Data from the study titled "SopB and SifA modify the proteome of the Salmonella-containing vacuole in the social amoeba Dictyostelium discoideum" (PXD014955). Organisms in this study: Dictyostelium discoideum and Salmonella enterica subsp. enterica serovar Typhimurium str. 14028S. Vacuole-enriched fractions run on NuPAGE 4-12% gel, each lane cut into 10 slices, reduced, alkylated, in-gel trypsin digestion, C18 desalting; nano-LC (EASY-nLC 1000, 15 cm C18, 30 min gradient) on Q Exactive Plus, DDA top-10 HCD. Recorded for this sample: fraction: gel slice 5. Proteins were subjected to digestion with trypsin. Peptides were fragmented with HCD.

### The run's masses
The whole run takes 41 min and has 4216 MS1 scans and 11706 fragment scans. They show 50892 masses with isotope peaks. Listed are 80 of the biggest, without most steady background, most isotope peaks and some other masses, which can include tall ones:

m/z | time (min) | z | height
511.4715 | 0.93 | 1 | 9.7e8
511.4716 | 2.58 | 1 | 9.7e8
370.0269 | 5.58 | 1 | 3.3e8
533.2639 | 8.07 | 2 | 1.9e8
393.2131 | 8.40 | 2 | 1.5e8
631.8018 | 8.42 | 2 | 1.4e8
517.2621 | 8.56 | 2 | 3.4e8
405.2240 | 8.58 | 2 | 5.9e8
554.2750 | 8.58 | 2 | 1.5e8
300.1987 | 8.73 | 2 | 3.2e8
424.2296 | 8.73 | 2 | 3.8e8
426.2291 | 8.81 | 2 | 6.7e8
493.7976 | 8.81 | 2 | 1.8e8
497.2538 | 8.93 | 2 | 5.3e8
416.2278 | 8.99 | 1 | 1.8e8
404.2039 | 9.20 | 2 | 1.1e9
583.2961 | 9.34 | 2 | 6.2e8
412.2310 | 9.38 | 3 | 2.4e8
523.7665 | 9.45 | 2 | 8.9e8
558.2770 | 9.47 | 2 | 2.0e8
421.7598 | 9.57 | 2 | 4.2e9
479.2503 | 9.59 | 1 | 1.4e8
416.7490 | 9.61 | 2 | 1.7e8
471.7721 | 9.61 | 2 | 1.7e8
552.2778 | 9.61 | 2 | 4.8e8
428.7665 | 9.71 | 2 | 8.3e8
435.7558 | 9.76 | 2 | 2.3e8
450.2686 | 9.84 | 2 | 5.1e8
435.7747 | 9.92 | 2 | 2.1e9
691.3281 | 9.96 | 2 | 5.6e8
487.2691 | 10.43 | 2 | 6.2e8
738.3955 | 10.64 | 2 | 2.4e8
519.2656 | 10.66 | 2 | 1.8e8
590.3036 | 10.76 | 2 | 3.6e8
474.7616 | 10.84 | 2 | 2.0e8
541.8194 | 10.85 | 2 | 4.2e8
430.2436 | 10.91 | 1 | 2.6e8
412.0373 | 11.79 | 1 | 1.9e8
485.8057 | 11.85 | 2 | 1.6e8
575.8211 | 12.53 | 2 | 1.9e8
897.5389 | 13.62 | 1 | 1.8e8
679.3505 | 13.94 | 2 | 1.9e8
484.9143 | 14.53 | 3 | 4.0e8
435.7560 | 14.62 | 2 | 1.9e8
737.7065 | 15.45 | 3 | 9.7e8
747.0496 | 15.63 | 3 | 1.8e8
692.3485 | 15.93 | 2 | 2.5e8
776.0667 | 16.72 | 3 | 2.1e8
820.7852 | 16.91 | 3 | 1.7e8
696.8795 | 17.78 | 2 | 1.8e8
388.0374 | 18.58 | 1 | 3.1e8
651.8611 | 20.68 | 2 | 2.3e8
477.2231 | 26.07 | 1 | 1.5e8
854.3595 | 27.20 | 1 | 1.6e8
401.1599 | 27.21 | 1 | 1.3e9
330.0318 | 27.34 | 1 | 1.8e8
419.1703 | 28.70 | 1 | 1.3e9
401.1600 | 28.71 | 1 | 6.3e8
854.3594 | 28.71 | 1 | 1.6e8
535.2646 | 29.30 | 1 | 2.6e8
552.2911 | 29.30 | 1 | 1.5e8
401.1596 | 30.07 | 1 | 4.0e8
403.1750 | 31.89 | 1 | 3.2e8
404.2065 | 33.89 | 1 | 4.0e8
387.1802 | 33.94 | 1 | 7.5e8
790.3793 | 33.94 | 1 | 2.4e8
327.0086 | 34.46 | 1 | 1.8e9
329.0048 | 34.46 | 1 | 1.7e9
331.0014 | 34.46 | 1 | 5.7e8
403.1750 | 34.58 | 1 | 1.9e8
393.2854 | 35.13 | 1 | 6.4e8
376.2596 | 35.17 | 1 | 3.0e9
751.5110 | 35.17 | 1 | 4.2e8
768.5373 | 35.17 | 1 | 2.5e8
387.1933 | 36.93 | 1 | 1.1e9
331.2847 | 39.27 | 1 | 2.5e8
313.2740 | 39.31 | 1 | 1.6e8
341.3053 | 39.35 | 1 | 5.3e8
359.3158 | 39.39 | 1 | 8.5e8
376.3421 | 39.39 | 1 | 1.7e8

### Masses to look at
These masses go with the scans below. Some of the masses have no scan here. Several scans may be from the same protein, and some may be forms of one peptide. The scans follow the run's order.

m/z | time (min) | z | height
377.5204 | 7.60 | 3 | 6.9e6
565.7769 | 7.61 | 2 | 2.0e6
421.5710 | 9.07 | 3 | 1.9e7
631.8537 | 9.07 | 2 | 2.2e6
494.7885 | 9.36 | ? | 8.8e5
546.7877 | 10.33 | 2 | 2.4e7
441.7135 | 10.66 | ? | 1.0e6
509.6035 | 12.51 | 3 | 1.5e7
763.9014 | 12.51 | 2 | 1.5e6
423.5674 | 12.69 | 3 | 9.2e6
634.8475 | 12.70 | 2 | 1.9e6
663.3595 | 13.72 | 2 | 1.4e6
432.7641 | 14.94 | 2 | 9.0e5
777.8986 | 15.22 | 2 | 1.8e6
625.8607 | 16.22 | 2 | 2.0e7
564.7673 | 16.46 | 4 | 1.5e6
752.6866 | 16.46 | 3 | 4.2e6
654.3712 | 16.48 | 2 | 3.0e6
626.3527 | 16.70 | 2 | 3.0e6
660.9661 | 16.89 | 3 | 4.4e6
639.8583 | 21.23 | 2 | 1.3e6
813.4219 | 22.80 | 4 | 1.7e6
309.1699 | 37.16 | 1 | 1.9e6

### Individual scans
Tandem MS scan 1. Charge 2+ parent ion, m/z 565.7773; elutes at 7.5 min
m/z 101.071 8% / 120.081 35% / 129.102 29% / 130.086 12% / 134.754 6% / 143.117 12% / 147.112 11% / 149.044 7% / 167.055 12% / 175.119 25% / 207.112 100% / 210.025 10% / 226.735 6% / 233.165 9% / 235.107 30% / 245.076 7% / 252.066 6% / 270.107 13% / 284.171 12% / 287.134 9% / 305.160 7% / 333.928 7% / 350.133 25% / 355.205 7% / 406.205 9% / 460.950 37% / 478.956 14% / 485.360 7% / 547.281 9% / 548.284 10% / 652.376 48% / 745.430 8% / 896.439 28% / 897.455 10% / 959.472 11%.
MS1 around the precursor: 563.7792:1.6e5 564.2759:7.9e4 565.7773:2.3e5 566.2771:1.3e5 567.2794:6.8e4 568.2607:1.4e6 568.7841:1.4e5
Annotation: y1 +K = 147.112, y2 +H = 284.171, y3 +A = 355.205, y6 +PTV = 652.376, y8 +DE = 896.439, b2 +SF = 235.107, b3 +D = 350.133, y1-H2O = 129.102, y1-NH3 = 130.086, a2 = 207.112, DE internal = 245.076, imm(F) = 120.081
Possible sequences:
1) SFDEPTVAHK: very high
From: Protein disulfide-isomerase 2 (pdi2, Q54EN4)

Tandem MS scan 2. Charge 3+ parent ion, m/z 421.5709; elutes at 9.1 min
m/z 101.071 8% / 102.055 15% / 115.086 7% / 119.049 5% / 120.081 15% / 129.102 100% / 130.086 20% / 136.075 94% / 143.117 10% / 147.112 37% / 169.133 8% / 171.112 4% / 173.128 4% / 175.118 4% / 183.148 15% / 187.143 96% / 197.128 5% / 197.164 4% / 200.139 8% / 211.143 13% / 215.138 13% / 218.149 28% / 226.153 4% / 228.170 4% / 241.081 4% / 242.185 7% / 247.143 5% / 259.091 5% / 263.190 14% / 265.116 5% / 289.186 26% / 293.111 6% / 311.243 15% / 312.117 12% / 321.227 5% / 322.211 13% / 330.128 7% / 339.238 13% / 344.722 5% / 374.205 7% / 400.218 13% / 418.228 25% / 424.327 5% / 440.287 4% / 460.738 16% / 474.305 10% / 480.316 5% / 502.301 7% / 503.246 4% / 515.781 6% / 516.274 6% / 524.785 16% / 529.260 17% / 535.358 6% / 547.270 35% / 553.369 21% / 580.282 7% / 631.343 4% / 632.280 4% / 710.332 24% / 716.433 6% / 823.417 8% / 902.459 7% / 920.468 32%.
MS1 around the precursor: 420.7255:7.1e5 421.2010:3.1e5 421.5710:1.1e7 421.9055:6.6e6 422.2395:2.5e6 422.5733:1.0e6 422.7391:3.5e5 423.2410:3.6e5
Annotation: y1 +K = 147.112, y2 +A = 218.149, y3 +A = 289.186, y4 +E = 418.228, y5 +E = 547.270, y6 +Y = 710.332, y7 +L = 823.417, y8 +P = 920.468, y8(2+) = 460.738, y9(2+) +K = 524.785, b2 +TL = 215.138, b4 +KP = 440.287, b5 +L = 553.369, b6 +Y = 716.433, y1-H2O = 129.102, y1-NH3 = 130.086, y2-H2O = 200.139, y4-H2O = 400.218, y5-H2O = 529.260, y8-H2O = 902.459, y9-H2O(2+) = 515.781, y9-NH3(2+) = 516.274, b2-H2O = 197.128, b5-H2O = 535.358, a2 = 187.143, PL-CO internal = 183.148, PL internal = 211.143, KP internal = 226.153, EE-H2O internal = 241.081, LK internal = 242.185, EE internal = 259.091, YE-CO internal = 265.116, YE internal = 293.111, EEA-H2O internal = 312.117, EEA internal = 330.128, LKP internal = 339.238, PLY internal = 374.205, KPLY internal = 502.301, PLYE internal = 503.246, imm(E) = 102.055, imm(Y) = 136.075
Possible sequences:
1) TLKPLYEEAAK: very high
From: Protein disulfide-isomerase 2 (pdi2, Q54EN4)

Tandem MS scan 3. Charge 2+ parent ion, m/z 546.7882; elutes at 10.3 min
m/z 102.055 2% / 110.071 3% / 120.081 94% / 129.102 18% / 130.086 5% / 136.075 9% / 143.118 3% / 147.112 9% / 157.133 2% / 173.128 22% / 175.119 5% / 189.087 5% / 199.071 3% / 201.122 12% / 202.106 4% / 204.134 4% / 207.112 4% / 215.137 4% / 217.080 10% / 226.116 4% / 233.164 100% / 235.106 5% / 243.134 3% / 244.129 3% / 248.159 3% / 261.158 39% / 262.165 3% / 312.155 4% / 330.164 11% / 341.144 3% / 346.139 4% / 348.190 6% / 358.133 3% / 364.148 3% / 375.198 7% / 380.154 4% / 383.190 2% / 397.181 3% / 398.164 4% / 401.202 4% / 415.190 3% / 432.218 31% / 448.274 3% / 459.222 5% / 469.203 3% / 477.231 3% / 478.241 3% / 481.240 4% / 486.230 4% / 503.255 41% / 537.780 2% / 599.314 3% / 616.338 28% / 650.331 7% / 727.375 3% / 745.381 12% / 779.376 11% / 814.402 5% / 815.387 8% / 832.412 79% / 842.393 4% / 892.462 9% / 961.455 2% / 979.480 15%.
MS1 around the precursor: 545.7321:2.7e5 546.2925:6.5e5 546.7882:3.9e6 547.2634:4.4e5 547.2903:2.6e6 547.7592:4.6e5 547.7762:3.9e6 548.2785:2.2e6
Annotation: y1 +K = 147.112, y3 +NN = 375.198, y4 +G = 432.218, y5 +A = 503.255, y6 +L = 616.338, y7 +E = 745.381, y9 +FS = 979.480, b2 +LF = 261.158, b3 +S = 348.190, b4 +E = 477.231, b8 = 832.412, y1-H2O = 129.102, y1-NH3 = 130.086, y2-NH3 = 244.129, y4-NH3 = 415.190, y5-NH3 = 486.230, y6-NH3 = 599.314, y7-H2O = 727.375, y9-H2O(2+) = 481.240, b4-H2O = 459.222, b8-H2O = 814.402, b8-NH3 = 815.387, a2 = 233.164, precursor-H2O(2+) = 537.780, SE-CO internal = 189.087, SE-H2O internal = 199.071, FS-CO internal = 207.112, EL-CO internal = 215.137, SE internal = 217.080, FS internal = 235.106, EL internal = 243.134, SEL-H2O internal = 312.155, SEL internal = 330.164, FSE-H2O internal = 346.139, FSE internal = 364.148, SELA internal = 401.202, imm(E) = 102.055, imm(F) = 120.081
Possible sequences:
1) LFSELAGNNK: very high
From: Protein disulfide-isomerase 2 (pdi2, Q54EN4)

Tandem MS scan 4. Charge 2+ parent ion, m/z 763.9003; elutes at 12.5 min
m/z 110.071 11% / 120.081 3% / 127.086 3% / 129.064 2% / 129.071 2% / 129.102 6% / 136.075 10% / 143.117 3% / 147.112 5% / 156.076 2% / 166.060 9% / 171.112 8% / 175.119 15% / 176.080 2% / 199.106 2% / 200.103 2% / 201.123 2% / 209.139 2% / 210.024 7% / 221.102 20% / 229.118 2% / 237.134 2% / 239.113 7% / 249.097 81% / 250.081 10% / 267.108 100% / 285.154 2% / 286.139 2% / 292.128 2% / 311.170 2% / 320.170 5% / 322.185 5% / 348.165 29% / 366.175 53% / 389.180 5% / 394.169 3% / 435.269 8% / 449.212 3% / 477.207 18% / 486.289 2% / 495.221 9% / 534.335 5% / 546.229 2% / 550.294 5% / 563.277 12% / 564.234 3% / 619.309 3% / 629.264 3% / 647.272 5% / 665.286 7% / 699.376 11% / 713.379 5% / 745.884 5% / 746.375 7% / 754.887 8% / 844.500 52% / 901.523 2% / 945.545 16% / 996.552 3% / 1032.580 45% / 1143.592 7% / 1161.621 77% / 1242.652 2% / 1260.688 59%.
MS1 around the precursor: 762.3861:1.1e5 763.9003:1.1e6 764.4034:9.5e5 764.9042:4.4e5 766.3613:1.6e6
Annotation: y1 +R = 175.119, y2 +F = 322.185, y3 +L = 435.269, y4 +V = 534.335, y7 +PNV = 844.500, y8 +T = 945.545, y9 +S = 1032.580, y10 +E = 1161.621, y11 +V = 1260.688, y12(2+) +H = 699.376, b2 +EH = 267.108, b3 +V = 366.175, b4 +E = 495.221, b2-H2O = 249.097, b3-H2O = 348.165, b4-H2O = 477.207, b5-H2O = 564.234, b6-H2O = 665.286, a2 = 239.113, precursor-H2O(2+) = 754.887, TP-CO internal = 171.112, TP internal = 199.106, VE-CO internal = 201.123, HV-CO internal = 209.139, VE internal = 229.118, HV internal = 237.134, STP internal = 286.139, PNV internal = 311.170, imm(H) = 110.071, imm(F) = 120.081
Possible sequences:
1) EHVESTPNVVLFR: very high
From: Protein disulfide-isomerase 2 (pdi2, Q54EN4)

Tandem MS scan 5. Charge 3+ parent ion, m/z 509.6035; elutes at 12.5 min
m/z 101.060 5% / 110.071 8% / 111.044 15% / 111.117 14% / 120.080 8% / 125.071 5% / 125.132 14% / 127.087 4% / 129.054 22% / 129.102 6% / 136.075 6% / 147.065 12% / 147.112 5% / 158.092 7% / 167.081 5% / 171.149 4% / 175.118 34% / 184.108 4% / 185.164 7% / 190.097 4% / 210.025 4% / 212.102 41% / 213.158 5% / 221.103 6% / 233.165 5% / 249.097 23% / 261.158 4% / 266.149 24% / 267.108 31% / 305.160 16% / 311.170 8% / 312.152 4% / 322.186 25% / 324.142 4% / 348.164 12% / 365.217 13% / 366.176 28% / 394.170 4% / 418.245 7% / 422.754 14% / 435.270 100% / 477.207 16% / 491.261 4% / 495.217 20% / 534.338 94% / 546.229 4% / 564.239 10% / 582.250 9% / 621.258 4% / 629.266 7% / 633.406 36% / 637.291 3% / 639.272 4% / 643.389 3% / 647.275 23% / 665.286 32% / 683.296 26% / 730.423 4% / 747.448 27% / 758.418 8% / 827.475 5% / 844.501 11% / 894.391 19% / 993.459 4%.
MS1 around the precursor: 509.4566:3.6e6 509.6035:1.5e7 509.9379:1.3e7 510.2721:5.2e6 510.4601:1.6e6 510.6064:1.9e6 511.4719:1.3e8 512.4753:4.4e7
The same neutral mass as scan 4, at another charge and at about the same time. The peaks in common include that scan's b2, b3, b4, y1, y2, y3, y4 and y7.
Annotation: y1 +R = 175.118, y2 +F = 322.186, y3 +L = 435.270, y4 +V = 534.338, y5 +V = 633.406, y6 +N = 747.448, y7 +P = 844.501, y7(2+) = 422.754, b2 +EH = 267.108, b3 +V = 366.176, b4 +E = 495.217, b5 +S = 582.250, b6 +T = 683.296, b8 +PN = 894.391, b9 +V = 993.459, y1-NH3 = 158.092, y2-NH3 = 305.160, y3-NH3 = 418.245, y6-NH3 = 730.423, y7-NH3 = 827.475, b2-H2O = 249.097, b3-H2O = 348.164, b4-H2O = 477.207, b5-H2O = 564.239, b6-H2O = 665.286, PN-CO internal = 184.108, VL-CO internal = 185.164, PN internal = 212.102, VL internal = 213.158, LF-CO internal = 233.165, LF internal = 261.158, PNV internal = 311.170, imm(H) = 110.071, imm(F) = 120.080
Possible sequences:
1) EHVESTPNVVLFR: very high
From: Protein disulfide-isomerase 2 (pdi2, Q54EN4)

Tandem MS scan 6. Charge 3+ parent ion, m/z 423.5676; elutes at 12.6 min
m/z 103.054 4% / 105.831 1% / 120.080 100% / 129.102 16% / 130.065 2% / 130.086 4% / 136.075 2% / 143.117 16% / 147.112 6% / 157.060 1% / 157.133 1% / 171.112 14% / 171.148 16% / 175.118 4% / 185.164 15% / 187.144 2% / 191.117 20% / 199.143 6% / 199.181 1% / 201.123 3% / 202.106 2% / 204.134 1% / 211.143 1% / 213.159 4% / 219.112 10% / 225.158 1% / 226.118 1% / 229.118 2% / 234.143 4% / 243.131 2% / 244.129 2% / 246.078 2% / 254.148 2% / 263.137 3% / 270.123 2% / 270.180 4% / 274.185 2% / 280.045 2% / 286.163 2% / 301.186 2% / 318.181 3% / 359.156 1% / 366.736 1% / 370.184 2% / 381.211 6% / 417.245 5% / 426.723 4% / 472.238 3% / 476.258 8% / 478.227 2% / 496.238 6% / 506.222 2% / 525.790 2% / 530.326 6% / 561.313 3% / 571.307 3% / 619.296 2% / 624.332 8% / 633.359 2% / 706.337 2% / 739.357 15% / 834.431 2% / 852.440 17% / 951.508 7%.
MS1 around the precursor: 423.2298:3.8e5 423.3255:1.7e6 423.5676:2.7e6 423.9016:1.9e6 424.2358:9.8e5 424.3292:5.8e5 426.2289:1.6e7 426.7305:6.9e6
Annotation: y1 +K = 147.112, y2 +S = 234.143, y3 +F = 381.211, y4 +D = 496.238, y5 +K = 624.332, y6 +D = 739.357, y6(2+) = 370.184, y7 +I = 852.440, y7(2+) = 426.723, y8 +V = 951.508, y8(2+) = 476.258, y9(2+) +V = 525.790, y10(2+) +A = 561.313, b2 +FA = 219.112, b3 +V = 318.181, b4 +V = 417.245, b5 +I = 530.326, y1-H2O = 129.102, y1-NH3 = 130.086, y4-H2O = 478.227, y7-H2O = 834.431, a2 = 191.117, AV-CO internal = 143.117, AV internal = 171.112, VV-CO internal = 171.148, VI-CO internal = 185.164, VV internal = 199.143, ID-CO internal = 201.123, VI internal = 213.159, ID internal = 229.118, DK internal = 244.129, AVV internal = 270.180, DKD internal = 359.156, IDKD internal = 472.238, DKDF internal = 506.222, imm(F) = 120.080
Possible sequences:
1) FAVVIDKDFSK: very high
From: Protein disulfide-isomerase 2 (pdi2, Q54EN4)

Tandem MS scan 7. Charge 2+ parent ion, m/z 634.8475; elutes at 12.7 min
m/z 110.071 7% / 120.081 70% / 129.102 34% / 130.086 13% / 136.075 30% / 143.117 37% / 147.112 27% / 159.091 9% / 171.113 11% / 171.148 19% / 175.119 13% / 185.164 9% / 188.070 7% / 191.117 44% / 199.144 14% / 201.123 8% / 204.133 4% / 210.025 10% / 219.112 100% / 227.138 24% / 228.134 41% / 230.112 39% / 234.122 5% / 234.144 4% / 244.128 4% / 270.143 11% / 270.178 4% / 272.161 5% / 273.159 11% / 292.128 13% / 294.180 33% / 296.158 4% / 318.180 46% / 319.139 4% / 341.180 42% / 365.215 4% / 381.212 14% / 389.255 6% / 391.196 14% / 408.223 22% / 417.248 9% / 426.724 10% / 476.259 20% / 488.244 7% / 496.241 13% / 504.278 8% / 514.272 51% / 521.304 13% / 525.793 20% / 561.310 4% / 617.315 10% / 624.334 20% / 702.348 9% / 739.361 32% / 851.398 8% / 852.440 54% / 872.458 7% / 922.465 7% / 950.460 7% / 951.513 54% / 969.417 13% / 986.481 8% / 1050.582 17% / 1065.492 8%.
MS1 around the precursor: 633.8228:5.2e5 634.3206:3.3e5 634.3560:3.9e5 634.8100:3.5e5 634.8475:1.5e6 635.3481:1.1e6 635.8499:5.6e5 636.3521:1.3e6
The same neutral mass as scan 6, at another charge and at about the same time. The peaks in common include that scan's y5, y6, y7, y7(2+), y8, y8(2+), y9(2+) and y10(2+).
Annotation: y1 +K = 147.112, y2 +S = 234.144, y3 +F = 381.212, y4 +D = 496.241, y5 +K = 624.334, y6 +D = 739.361, y7 +I = 852.440, y7(2+) = 426.724, y8 +V = 951.513, y8(2+) = 476.259, y9 +V = 1050.582, y9(2+) = 525.793, y10(2+) +A = 561.310, b2 +FA = 219.112, b3 +V = 318.180, b4 +V = 417.248, y1-H2O = 129.102, y1-NH3 = 130.086, a2 = 191.117, a4 = 389.255, AV-CO internal = 143.117, AV internal = 171.113, VV-CO internal = 171.148, VV internal = 199.144, DK internal = 244.128, AVV internal = 270.178, KDF internal = 391.196, imm(F) = 120.081
Possible sequences:
1) FAVVIDKDFSK: very high
From: Protein disulfide-isomerase 2 (pdi2, Q54EN4)

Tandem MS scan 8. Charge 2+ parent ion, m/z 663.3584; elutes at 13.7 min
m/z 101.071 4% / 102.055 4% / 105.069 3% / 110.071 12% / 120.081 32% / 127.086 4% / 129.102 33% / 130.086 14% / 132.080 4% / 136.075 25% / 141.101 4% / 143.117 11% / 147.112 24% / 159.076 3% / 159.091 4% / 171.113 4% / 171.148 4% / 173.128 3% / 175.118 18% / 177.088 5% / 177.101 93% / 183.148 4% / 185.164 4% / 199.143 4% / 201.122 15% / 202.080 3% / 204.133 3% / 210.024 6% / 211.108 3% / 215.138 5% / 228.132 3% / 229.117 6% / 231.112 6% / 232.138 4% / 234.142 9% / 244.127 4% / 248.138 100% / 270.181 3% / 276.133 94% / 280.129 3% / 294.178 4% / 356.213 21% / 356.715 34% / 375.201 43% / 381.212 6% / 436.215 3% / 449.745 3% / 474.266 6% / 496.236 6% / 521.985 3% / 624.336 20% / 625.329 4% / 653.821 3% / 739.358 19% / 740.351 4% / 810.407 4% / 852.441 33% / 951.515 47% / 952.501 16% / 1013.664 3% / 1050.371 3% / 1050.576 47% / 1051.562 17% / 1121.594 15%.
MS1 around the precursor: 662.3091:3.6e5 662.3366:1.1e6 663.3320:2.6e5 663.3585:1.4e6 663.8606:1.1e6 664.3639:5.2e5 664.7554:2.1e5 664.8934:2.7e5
Compared with scan 6, this peptide measures about 57.02 Da heavier. Shared peaks include that scan's y1, y2, y3, y4, y5, y6, y7 and y8. Shifted by that mass: that scan's b2 to 276.133, b3 to 375.201, b4 to 474.266.
Annotation: y1 +K = 147.112, y2 +S = 234.142, y3 +F = 381.212, y4 +D = 496.236, y5 +K = 624.336, y6 +D = 739.358, y7 +I = 852.441, y8 +V = 951.515, y9 +V = 1050.576, b2 +(cam)-FA = 276.133, b3 +V = 375.201, b4 +V = 474.266, y1-H2O = 129.102, y1-NH3 = 130.086, a1 = 177.101, a2 = 248.138, AV-CO internal = 143.117, AV internal = 171.113, VV-CO internal = 171.148, VV internal = 199.143, ID-CO internal = 201.122, ID internal = 229.117, DK internal = 244.127, AVV internal = 270.181, imm(F) = 120.081
Possible sequences:
1) (cam)-FAVVIDKDFSK: moderate
From: Protein disulfide-isomerase 2 (pdi2, Q54EN4), if the peptide is right

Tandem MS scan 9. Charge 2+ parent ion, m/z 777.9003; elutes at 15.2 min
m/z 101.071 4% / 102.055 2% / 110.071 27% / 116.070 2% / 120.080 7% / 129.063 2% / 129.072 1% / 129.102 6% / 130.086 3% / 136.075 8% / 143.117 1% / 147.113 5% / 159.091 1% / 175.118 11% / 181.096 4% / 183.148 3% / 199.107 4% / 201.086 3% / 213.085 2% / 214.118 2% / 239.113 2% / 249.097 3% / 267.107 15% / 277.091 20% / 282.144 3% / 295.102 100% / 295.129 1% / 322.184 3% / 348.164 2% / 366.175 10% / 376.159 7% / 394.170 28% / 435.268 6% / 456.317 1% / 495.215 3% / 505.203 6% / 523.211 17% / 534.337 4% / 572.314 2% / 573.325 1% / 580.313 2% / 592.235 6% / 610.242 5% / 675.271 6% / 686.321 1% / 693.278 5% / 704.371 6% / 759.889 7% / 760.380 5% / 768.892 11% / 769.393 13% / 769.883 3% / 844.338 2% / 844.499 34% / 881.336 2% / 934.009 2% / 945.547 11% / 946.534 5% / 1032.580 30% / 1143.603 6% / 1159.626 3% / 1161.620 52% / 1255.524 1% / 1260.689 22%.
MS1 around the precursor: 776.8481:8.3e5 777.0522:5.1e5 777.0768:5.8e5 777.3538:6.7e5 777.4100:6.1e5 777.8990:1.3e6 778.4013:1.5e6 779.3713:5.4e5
Compared with scan 5, the neutral mass is about 28.00 Da heavier. The peaks in common include that scan's y1, y2, y3, y4 and y7. Moved by the same mass: that scan's b2 to 295.102, b3 to 394.170, b4 to 523.211, b5 to 610.242.
Annotation: y1 +R = 175.118, y2 +F = 322.184, y3 +L = 435.268, y4 +V = 534.337, y7 +PNV = 844.499, y8 +T = 945.547, y9 +S = 1032.580, y10 +E = 1161.620, y11 +V = 1260.689, b2 +(fo)-EH = 295.102, b3 +V = 394.170, b4 +E = 523.211, b5 +S = 610.242, y10-H2O = 1143.603, y10-H2O(2+) = 572.314, b2-H2O = 277.091, b3-H2O = 376.159, b4-H2O = 505.203, b5-H2O = 592.235, b6-H2O = 693.278, a2 = 267.107, a3 = 366.175, a4 = 495.215, precursor-H2O(2+) = 768.892, TP-H2O internal = 181.096, TP internal = 199.107, NV internal = 214.118, imm(E) = 102.055, imm(H) = 110.071, imm(F) = 120.080, precursor-H2O(2+) iso1 = 769.393
Possible sequences:
1) (fo)-EHVESTPNVVLFR: high
From: Protein disulfide-isomerase 2 (pdi2, Q54EN4)

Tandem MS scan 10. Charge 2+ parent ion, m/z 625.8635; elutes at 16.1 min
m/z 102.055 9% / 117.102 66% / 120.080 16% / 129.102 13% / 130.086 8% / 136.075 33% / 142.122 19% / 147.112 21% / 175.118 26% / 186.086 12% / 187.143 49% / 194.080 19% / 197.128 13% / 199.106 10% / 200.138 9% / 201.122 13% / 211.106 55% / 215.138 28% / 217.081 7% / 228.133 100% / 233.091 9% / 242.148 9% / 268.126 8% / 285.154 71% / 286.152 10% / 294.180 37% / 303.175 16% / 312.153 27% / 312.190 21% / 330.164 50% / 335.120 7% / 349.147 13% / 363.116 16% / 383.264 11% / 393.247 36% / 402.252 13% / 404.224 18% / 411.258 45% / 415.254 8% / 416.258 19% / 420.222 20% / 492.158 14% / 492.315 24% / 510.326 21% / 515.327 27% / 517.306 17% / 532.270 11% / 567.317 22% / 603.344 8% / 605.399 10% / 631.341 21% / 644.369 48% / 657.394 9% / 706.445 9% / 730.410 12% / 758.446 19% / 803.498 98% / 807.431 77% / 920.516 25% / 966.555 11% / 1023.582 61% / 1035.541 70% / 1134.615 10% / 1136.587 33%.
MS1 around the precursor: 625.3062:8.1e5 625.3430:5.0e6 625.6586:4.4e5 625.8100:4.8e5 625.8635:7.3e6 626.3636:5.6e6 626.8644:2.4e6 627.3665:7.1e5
Annotation: y1 +K = 147.112, y2 +F = 294.180, y3 +V = 393.247, y4 +V = 492.315, y5 +L = 605.399, y6 +T = 706.445, y7 +P = 803.498, y7(2+) = 402.252, y8 +Y = 966.555, y9 +G = 1023.582, b2 +VQ = 228.133, b3 +G = 285.154, y1-H2O = 129.102, y1-NH3 = 130.086, y10-NH3 = 1134.615, y10-H2O(2+) = 567.317, b2-NH3 = 211.106, b3-NH3 = 268.126, a2 = 200.138, PTL internal = 312.190, QGY internal = 349.147, PTLV internal = 411.258, PTLVV internal = 510.326, PTLVVF internal = 657.394, imm(F) = 120.080, imm(Y) = 136.075
Possible sequences:
1) VQGYPTLVVFK: very high
From: Protein disulfide-isomerase 2 (pdi2, Q54EN4)
Likely interfering peptide: ITDLYEVLQR [z=2] - y1 = 175.118, b2 = 215.138, y2 = 303.175, b3 = 330.164, y3 = 416.258, y4 = 515.327, y5 = 644.369, y6 = 807.431, y7 = 920.516, y8 = 1035.541, y9 = 1136.587

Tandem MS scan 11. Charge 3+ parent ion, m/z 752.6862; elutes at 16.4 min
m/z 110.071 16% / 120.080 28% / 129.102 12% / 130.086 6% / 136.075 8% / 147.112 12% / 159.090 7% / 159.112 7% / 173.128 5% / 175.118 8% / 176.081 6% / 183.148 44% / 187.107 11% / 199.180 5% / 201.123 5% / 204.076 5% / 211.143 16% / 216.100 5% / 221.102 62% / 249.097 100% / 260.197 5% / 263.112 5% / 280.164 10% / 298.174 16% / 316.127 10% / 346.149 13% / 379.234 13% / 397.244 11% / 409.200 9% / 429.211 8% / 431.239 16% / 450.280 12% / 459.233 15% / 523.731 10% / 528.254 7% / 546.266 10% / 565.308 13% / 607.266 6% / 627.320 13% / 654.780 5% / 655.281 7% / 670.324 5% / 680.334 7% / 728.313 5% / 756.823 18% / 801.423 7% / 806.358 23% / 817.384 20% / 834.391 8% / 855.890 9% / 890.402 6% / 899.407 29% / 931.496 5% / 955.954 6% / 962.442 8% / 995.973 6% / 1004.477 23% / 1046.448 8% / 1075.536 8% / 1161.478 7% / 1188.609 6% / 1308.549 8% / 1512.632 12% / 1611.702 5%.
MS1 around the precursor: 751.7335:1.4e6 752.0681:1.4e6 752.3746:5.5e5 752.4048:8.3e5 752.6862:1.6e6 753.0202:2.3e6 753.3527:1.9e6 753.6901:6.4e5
Annotation: y1 +K = 147.112, y3 +RF = 450.280, y4 +D = 565.308, y5 +D = 680.334, y6 +H = 817.384, y6(2+) = 409.200, y8 +ND = 1046.448, y8(2+) = 523.731, y9 +D = 1161.478, y10 +F = 1308.549, y10(2+) = 654.780, y11(2+) +F = 728.313, y12 +G = 1512.632, y12(2+) = 756.823, y13 +V = 1611.702, y13(2+) = 806.358, y14(2+) +V = 855.890, y15(2+) +S = 899.407, y16(2+) +I = 955.954, y17(2+) +P = 1004.477, b2 +(pyro)-QH = 249.097, b3 +P = 346.149, b4 +I = 459.233, b5 +S = 546.266, b8 +VVG = 801.423, y1-H2O = 129.102, y1-NH3 = 130.086, y15-H2O(2+) = 890.402, y17-NH3(2+) = 995.973, b5-H2O = 528.254, b6-H2O = 627.320, a2 = 221.102, a4 = 431.239, SV-CO internal = 159.112, IS-CO internal = 173.128, PI-CO internal = 183.148, SV internal = 187.107, IS internal = 201.123, PI internal = 211.143, PIS-H2O internal = 280.164, PIS internal = 298.174, PISV internal = 397.244, imm(H) = 110.071, imm(F) = 120.080, y10(2+) iso1 = 655.281
Possible sequences:
1) (pyro)-QHPISVVGFFDNDHDDRFK: very high
From: Protein disulfide-isomerase 2 (pdi2, Q54EN4)

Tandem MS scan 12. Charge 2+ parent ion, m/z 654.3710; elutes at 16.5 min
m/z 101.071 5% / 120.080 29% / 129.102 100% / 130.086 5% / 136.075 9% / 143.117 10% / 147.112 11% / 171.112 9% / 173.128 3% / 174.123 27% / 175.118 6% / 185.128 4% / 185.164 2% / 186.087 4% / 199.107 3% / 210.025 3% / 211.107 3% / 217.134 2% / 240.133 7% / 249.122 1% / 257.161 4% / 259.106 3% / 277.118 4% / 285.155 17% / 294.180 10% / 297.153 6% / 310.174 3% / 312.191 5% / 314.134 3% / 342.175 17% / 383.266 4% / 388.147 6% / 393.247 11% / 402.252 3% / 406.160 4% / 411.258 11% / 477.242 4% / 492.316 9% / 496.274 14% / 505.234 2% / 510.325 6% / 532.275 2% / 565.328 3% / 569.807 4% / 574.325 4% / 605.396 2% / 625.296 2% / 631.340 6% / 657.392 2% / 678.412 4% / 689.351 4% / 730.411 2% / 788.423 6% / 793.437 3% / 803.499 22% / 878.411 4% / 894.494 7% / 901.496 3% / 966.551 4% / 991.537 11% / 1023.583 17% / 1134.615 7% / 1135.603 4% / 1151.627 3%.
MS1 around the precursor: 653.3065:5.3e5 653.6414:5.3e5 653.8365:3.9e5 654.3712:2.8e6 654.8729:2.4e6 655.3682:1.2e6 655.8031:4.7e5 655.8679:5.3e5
Relative to scan 10, the neutral mass is about 57.01 Da heavier. Shared peaks include that scan's y1, y2, y3, y4, y5, y7, y7(2+) and y9. Shifted by that mass: that scan's b2 to 285.155, b3 to 342.175.
Annotation: y1 +K = 147.112, y2 +F = 294.180, y3 +V = 393.247, y4 +V = 492.316, y5 +L = 605.396, y7 +PT = 803.499, y7(2+) = 402.252, y9 +GY = 1023.583, b2 +(cam)-VQ = 285.155, b3 +G = 342.175, b4 +Y = 505.234, y1-NH3 = 130.086, y10-NH3 = 1134.615, a1 = 129.102, a2 = 257.161, a4 = 477.242, PT-CO internal = 171.112, QG internal = 186.087, PT internal = 199.107, PTL internal = 312.191, PTLV internal = 411.258, PTLVV internal = 510.325, PTLVVF internal = 657.392, imm(Q) = 101.071, imm(F) = 120.080, imm(Y) = 136.075
Possible sequences:
1) (cam)-VQGYPTLVVFK: moderate
From: Protein disulfide-isomerase 2 (pdi2, Q54EN4), if the peptide is right

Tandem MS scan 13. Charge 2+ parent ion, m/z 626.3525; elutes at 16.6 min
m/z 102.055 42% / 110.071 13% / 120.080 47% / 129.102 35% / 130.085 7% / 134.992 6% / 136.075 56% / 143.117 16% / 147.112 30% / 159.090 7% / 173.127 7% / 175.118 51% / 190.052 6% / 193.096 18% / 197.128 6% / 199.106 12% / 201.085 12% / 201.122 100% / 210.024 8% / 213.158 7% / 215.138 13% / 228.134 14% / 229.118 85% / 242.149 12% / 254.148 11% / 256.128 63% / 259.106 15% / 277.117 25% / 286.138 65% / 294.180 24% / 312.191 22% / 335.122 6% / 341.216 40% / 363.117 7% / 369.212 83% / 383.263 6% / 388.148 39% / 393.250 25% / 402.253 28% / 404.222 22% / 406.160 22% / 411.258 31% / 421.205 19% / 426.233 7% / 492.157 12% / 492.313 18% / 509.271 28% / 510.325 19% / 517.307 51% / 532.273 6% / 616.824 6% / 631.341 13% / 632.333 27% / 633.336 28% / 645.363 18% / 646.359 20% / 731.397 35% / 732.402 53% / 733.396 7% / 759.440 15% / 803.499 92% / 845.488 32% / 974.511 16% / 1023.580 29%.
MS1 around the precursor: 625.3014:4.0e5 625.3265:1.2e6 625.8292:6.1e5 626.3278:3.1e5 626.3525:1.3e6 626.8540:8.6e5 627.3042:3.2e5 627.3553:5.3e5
Relative to scan 10, the neutral mass is about 0.98 Da heavier. The peaks in common include that scan's y1, y2, y3, y4, y7, y7(2+) and y9. Moved by the same mass: that scan's b2 to 229.118, b3 to 286.138.
Annotation: y1 +K = 147.112, y2 +F = 294.180, y3 +V = 393.250, y4 +V = 492.313, y7 +PTL = 803.499, y7(2+) = 402.253, y9 +GY = 1023.580, b2 +VQ(deam) = 229.118, b3 +G = 286.138, y1-H2O = 129.102, y1-NH3 = 130.085, a2 = 201.122, PTL internal = 312.191, PTLV internal = 411.258, PTLVV internal = 510.325, imm(F) = 120.080, imm(Y) = 136.075
Possible sequences:
1) VQ(deam)GYPTLVVFK: very high
From: Protein disulfide-isomerase 2 (pdi2, Q54EN4)

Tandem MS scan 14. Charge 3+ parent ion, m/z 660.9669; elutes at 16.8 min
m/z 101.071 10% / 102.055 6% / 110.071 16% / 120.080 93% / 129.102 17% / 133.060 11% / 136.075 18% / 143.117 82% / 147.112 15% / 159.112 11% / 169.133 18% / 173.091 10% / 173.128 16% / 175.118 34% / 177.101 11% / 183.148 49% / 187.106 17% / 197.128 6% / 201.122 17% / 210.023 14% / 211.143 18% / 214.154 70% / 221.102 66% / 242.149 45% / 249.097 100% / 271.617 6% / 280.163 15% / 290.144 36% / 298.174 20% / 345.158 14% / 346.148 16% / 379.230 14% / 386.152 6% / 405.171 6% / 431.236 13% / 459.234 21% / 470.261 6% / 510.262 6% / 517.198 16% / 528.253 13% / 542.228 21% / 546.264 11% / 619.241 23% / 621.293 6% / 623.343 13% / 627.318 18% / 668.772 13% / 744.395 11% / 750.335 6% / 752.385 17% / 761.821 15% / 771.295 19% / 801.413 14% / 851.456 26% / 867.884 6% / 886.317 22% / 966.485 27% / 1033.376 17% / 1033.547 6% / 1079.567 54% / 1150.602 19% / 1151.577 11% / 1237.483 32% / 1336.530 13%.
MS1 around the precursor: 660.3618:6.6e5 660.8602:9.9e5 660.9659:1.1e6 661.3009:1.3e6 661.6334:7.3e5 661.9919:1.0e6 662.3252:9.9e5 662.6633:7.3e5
Compared with scan 11, the neutral mass is about 275.16 Da lighter. Shared peaks include that scan's b2, b3, b4, b5 and b8. Shifted by that mass, divided by the ion's charge: scan 11's y3 to 175.118 (y1 here), y4 to 290.144 (y2 here), y5 to 405.171 (y3 here), y6 to 542.228 (y4 here), y6(2+) to 271.617 (y4(2+) here).
Annotation: y1 +R = 175.118, y2 +D = 290.144, y3 +D = 405.171, y4 +H = 542.228, y4(2+) = 271.617, y6 +ND = 771.295, y6(2+) = 386.152, y7 +D = 886.317, y8 +F = 1033.376, y8(2+) = 517.198, y10 +GF = 1237.483, y10(2+) = 619.241, y11 +V = 1336.530, y11(2+) = 668.772, y13(2+) +SV = 761.821, b2 +(pyro)-QH = 249.097, b3 +P = 346.148, b4 +I = 459.234, b5 +S = 546.264, b7 +VV = 744.395, b8 +G = 801.413, b5-H2O = 528.253, b6-H2O = 627.318, a2 = 221.102, a4 = 431.236, SV-CO internal = 159.112, IS-CO internal = 173.128, PI-CO internal = 183.148, SV internal = 187.106, IS internal = 201.122, PI internal = 211.143, PIS-H2O internal = 280.163, PIS internal = 298.174, imm(Q) = 101.071, imm(H) = 110.071, imm(F) = 120.080
Possible sequences:
1) (pyro)-QHPISVVGFFDNDHDDR: very high
From: Protein disulfide-isomerase 2 (pdi2, Q54EN4)

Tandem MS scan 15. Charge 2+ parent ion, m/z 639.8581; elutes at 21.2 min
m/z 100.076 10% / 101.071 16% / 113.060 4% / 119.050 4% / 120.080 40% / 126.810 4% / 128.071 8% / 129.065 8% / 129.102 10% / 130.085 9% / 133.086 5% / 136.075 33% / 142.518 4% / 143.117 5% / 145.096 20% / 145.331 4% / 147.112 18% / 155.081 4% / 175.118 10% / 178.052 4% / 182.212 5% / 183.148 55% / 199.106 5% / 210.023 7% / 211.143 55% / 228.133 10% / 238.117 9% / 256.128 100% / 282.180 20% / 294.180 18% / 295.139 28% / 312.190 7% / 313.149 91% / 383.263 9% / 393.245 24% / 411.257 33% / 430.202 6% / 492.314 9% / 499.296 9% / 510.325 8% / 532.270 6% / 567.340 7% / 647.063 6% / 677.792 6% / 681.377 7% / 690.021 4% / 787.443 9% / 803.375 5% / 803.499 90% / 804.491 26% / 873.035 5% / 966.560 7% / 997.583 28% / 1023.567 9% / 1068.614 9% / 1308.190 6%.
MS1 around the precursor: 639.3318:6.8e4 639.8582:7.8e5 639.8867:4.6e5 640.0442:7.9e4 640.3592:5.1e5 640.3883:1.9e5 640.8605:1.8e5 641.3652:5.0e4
Against scan 10, this peptide measures about 27.99 Da heavier. The peaks in common include that scan's y1, y2, y3, y4, y7 and y8. Shifted by that mass: scan 10's b2 to 256.128, b3 to 313.149.
Annotation: y1 +K = 147.112, y2 +F = 294.180, y3 +V = 393.245, y4 +V = 492.314, y7 +PTL = 803.499, y8 +Y = 966.560, b1 +(fo)-V = 128.071, b2 +Q = 256.128, b3 +G = 313.149, y1-H2O = 129.102, y1-NH3 = 130.085, b2-H2O = 238.117, b3-H2O = 295.139, a1 = 100.076, a2 = 228.133, PT internal = 199.106, PTL internal = 312.190, PTLV internal = 411.257, PTLVV internal = 510.325, imm(Q) = 101.071, imm(F) = 120.080, imm(Y) = 136.075
Possible sequences:
1) (fo)-VQGYPTLVVFK: high
From: Protein disulfide-isomerase 2 (pdi2, Q54EN4)

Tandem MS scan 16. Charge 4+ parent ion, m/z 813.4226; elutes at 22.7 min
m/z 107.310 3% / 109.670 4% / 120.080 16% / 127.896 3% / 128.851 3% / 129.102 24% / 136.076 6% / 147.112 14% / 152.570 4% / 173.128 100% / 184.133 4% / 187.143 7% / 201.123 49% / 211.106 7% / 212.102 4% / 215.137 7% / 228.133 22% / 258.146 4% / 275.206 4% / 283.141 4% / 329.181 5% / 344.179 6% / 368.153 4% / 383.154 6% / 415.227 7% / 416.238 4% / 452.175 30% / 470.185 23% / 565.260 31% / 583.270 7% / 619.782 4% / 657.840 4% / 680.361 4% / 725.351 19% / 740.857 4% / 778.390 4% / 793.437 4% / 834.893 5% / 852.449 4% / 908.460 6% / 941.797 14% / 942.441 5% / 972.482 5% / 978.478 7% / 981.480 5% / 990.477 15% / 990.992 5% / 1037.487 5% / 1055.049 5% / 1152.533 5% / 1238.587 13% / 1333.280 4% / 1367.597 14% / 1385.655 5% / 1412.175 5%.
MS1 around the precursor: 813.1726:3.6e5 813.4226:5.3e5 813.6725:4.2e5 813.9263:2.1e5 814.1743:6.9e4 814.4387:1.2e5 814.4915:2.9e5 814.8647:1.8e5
Annotation: y1 +K = 147.112, y2 +K = 275.206, y5 +EEF = 680.361, y6 +I = 793.437, y7 +D = 908.460, y10 +SNE = 1238.587, y12(2+) +LE = 740.857, y14(2+) +ST = 834.893, y17(2+) +PTI = 990.477, b2 +SI = 201.123, y1-H2O = 129.102, y17-H2O(2+) = 981.480, a2 = 173.128, TL-CO internal = 187.143, TL internal = 215.137, VQ internal = 228.133, VQT internal = 329.181, TLE internal = 344.179, imm(F) = 120.080
Possible sequences:
1) SIVQTLEEELKPTISTLESNEDIEEFKK with an M+1 precursor: high
From: Protein disulfide-isomerase 2 (pdi2, Q54EN4)

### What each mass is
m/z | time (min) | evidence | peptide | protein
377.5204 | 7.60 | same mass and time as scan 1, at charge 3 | SFDEPTVAHK | pdi2
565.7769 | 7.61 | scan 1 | SFDEPTVAHK | pdi2
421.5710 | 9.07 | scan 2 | TLKPLYEEAAK | pdi2
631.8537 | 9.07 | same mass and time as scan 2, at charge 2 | TLKPLYEEAAK | pdi2
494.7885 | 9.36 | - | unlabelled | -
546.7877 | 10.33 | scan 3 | LFSELAGNNK | pdi2
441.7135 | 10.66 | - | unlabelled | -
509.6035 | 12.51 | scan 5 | EHVESTPNVVLFR | pdi2
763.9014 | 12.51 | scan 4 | EHVESTPNVVLFR | pdi2
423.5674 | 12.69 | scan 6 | FAVVIDKDFSK | pdi2
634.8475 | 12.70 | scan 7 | FAVVIDKDFSK | pdi2
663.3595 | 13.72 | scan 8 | (cam)-FAVVIDKDFSK (uncertain) | pdi2, if the peptide is right
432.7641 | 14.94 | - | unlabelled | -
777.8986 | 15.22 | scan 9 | (fo)-EHVESTPNVVLFR | pdi2
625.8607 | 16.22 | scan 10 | VQGYPTLVVFK | pdi2
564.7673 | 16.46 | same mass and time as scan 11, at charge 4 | (pyro)-QHPISVVGFFDNDHDDRFK | pdi2
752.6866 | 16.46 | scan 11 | (pyro)-QHPISVVGFFDNDHDDRFK | pdi2
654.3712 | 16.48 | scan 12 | (cam)-VQGYPTLVVFK (uncertain) | pdi2, if the peptide is right
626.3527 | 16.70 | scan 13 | VQ(deam)GYPTLVVFK | pdi2
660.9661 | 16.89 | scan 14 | (pyro)-QHPISVVGFFDNDHDDR | pdi2
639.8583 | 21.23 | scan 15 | (fo)-VQGYPTLVVFK | pdi2
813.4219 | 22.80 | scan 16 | SIVQTLEEELKPTISTLESNEDIEEFKK with an M+1 precursor | pdi2
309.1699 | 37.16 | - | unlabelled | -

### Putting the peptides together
- Scans 1, 2, 3, 4, 5, 6, 7, 9, 10, 11, 13, 14, 15 and 16: 9 peptides of Protein disulfide-isomerase 2 (pdi2, Q54EN4). These scans cover residues 75-85, 112-122, 137-193 and 198-231 of its 513 residues. Scans 8 and 12 may belong here too.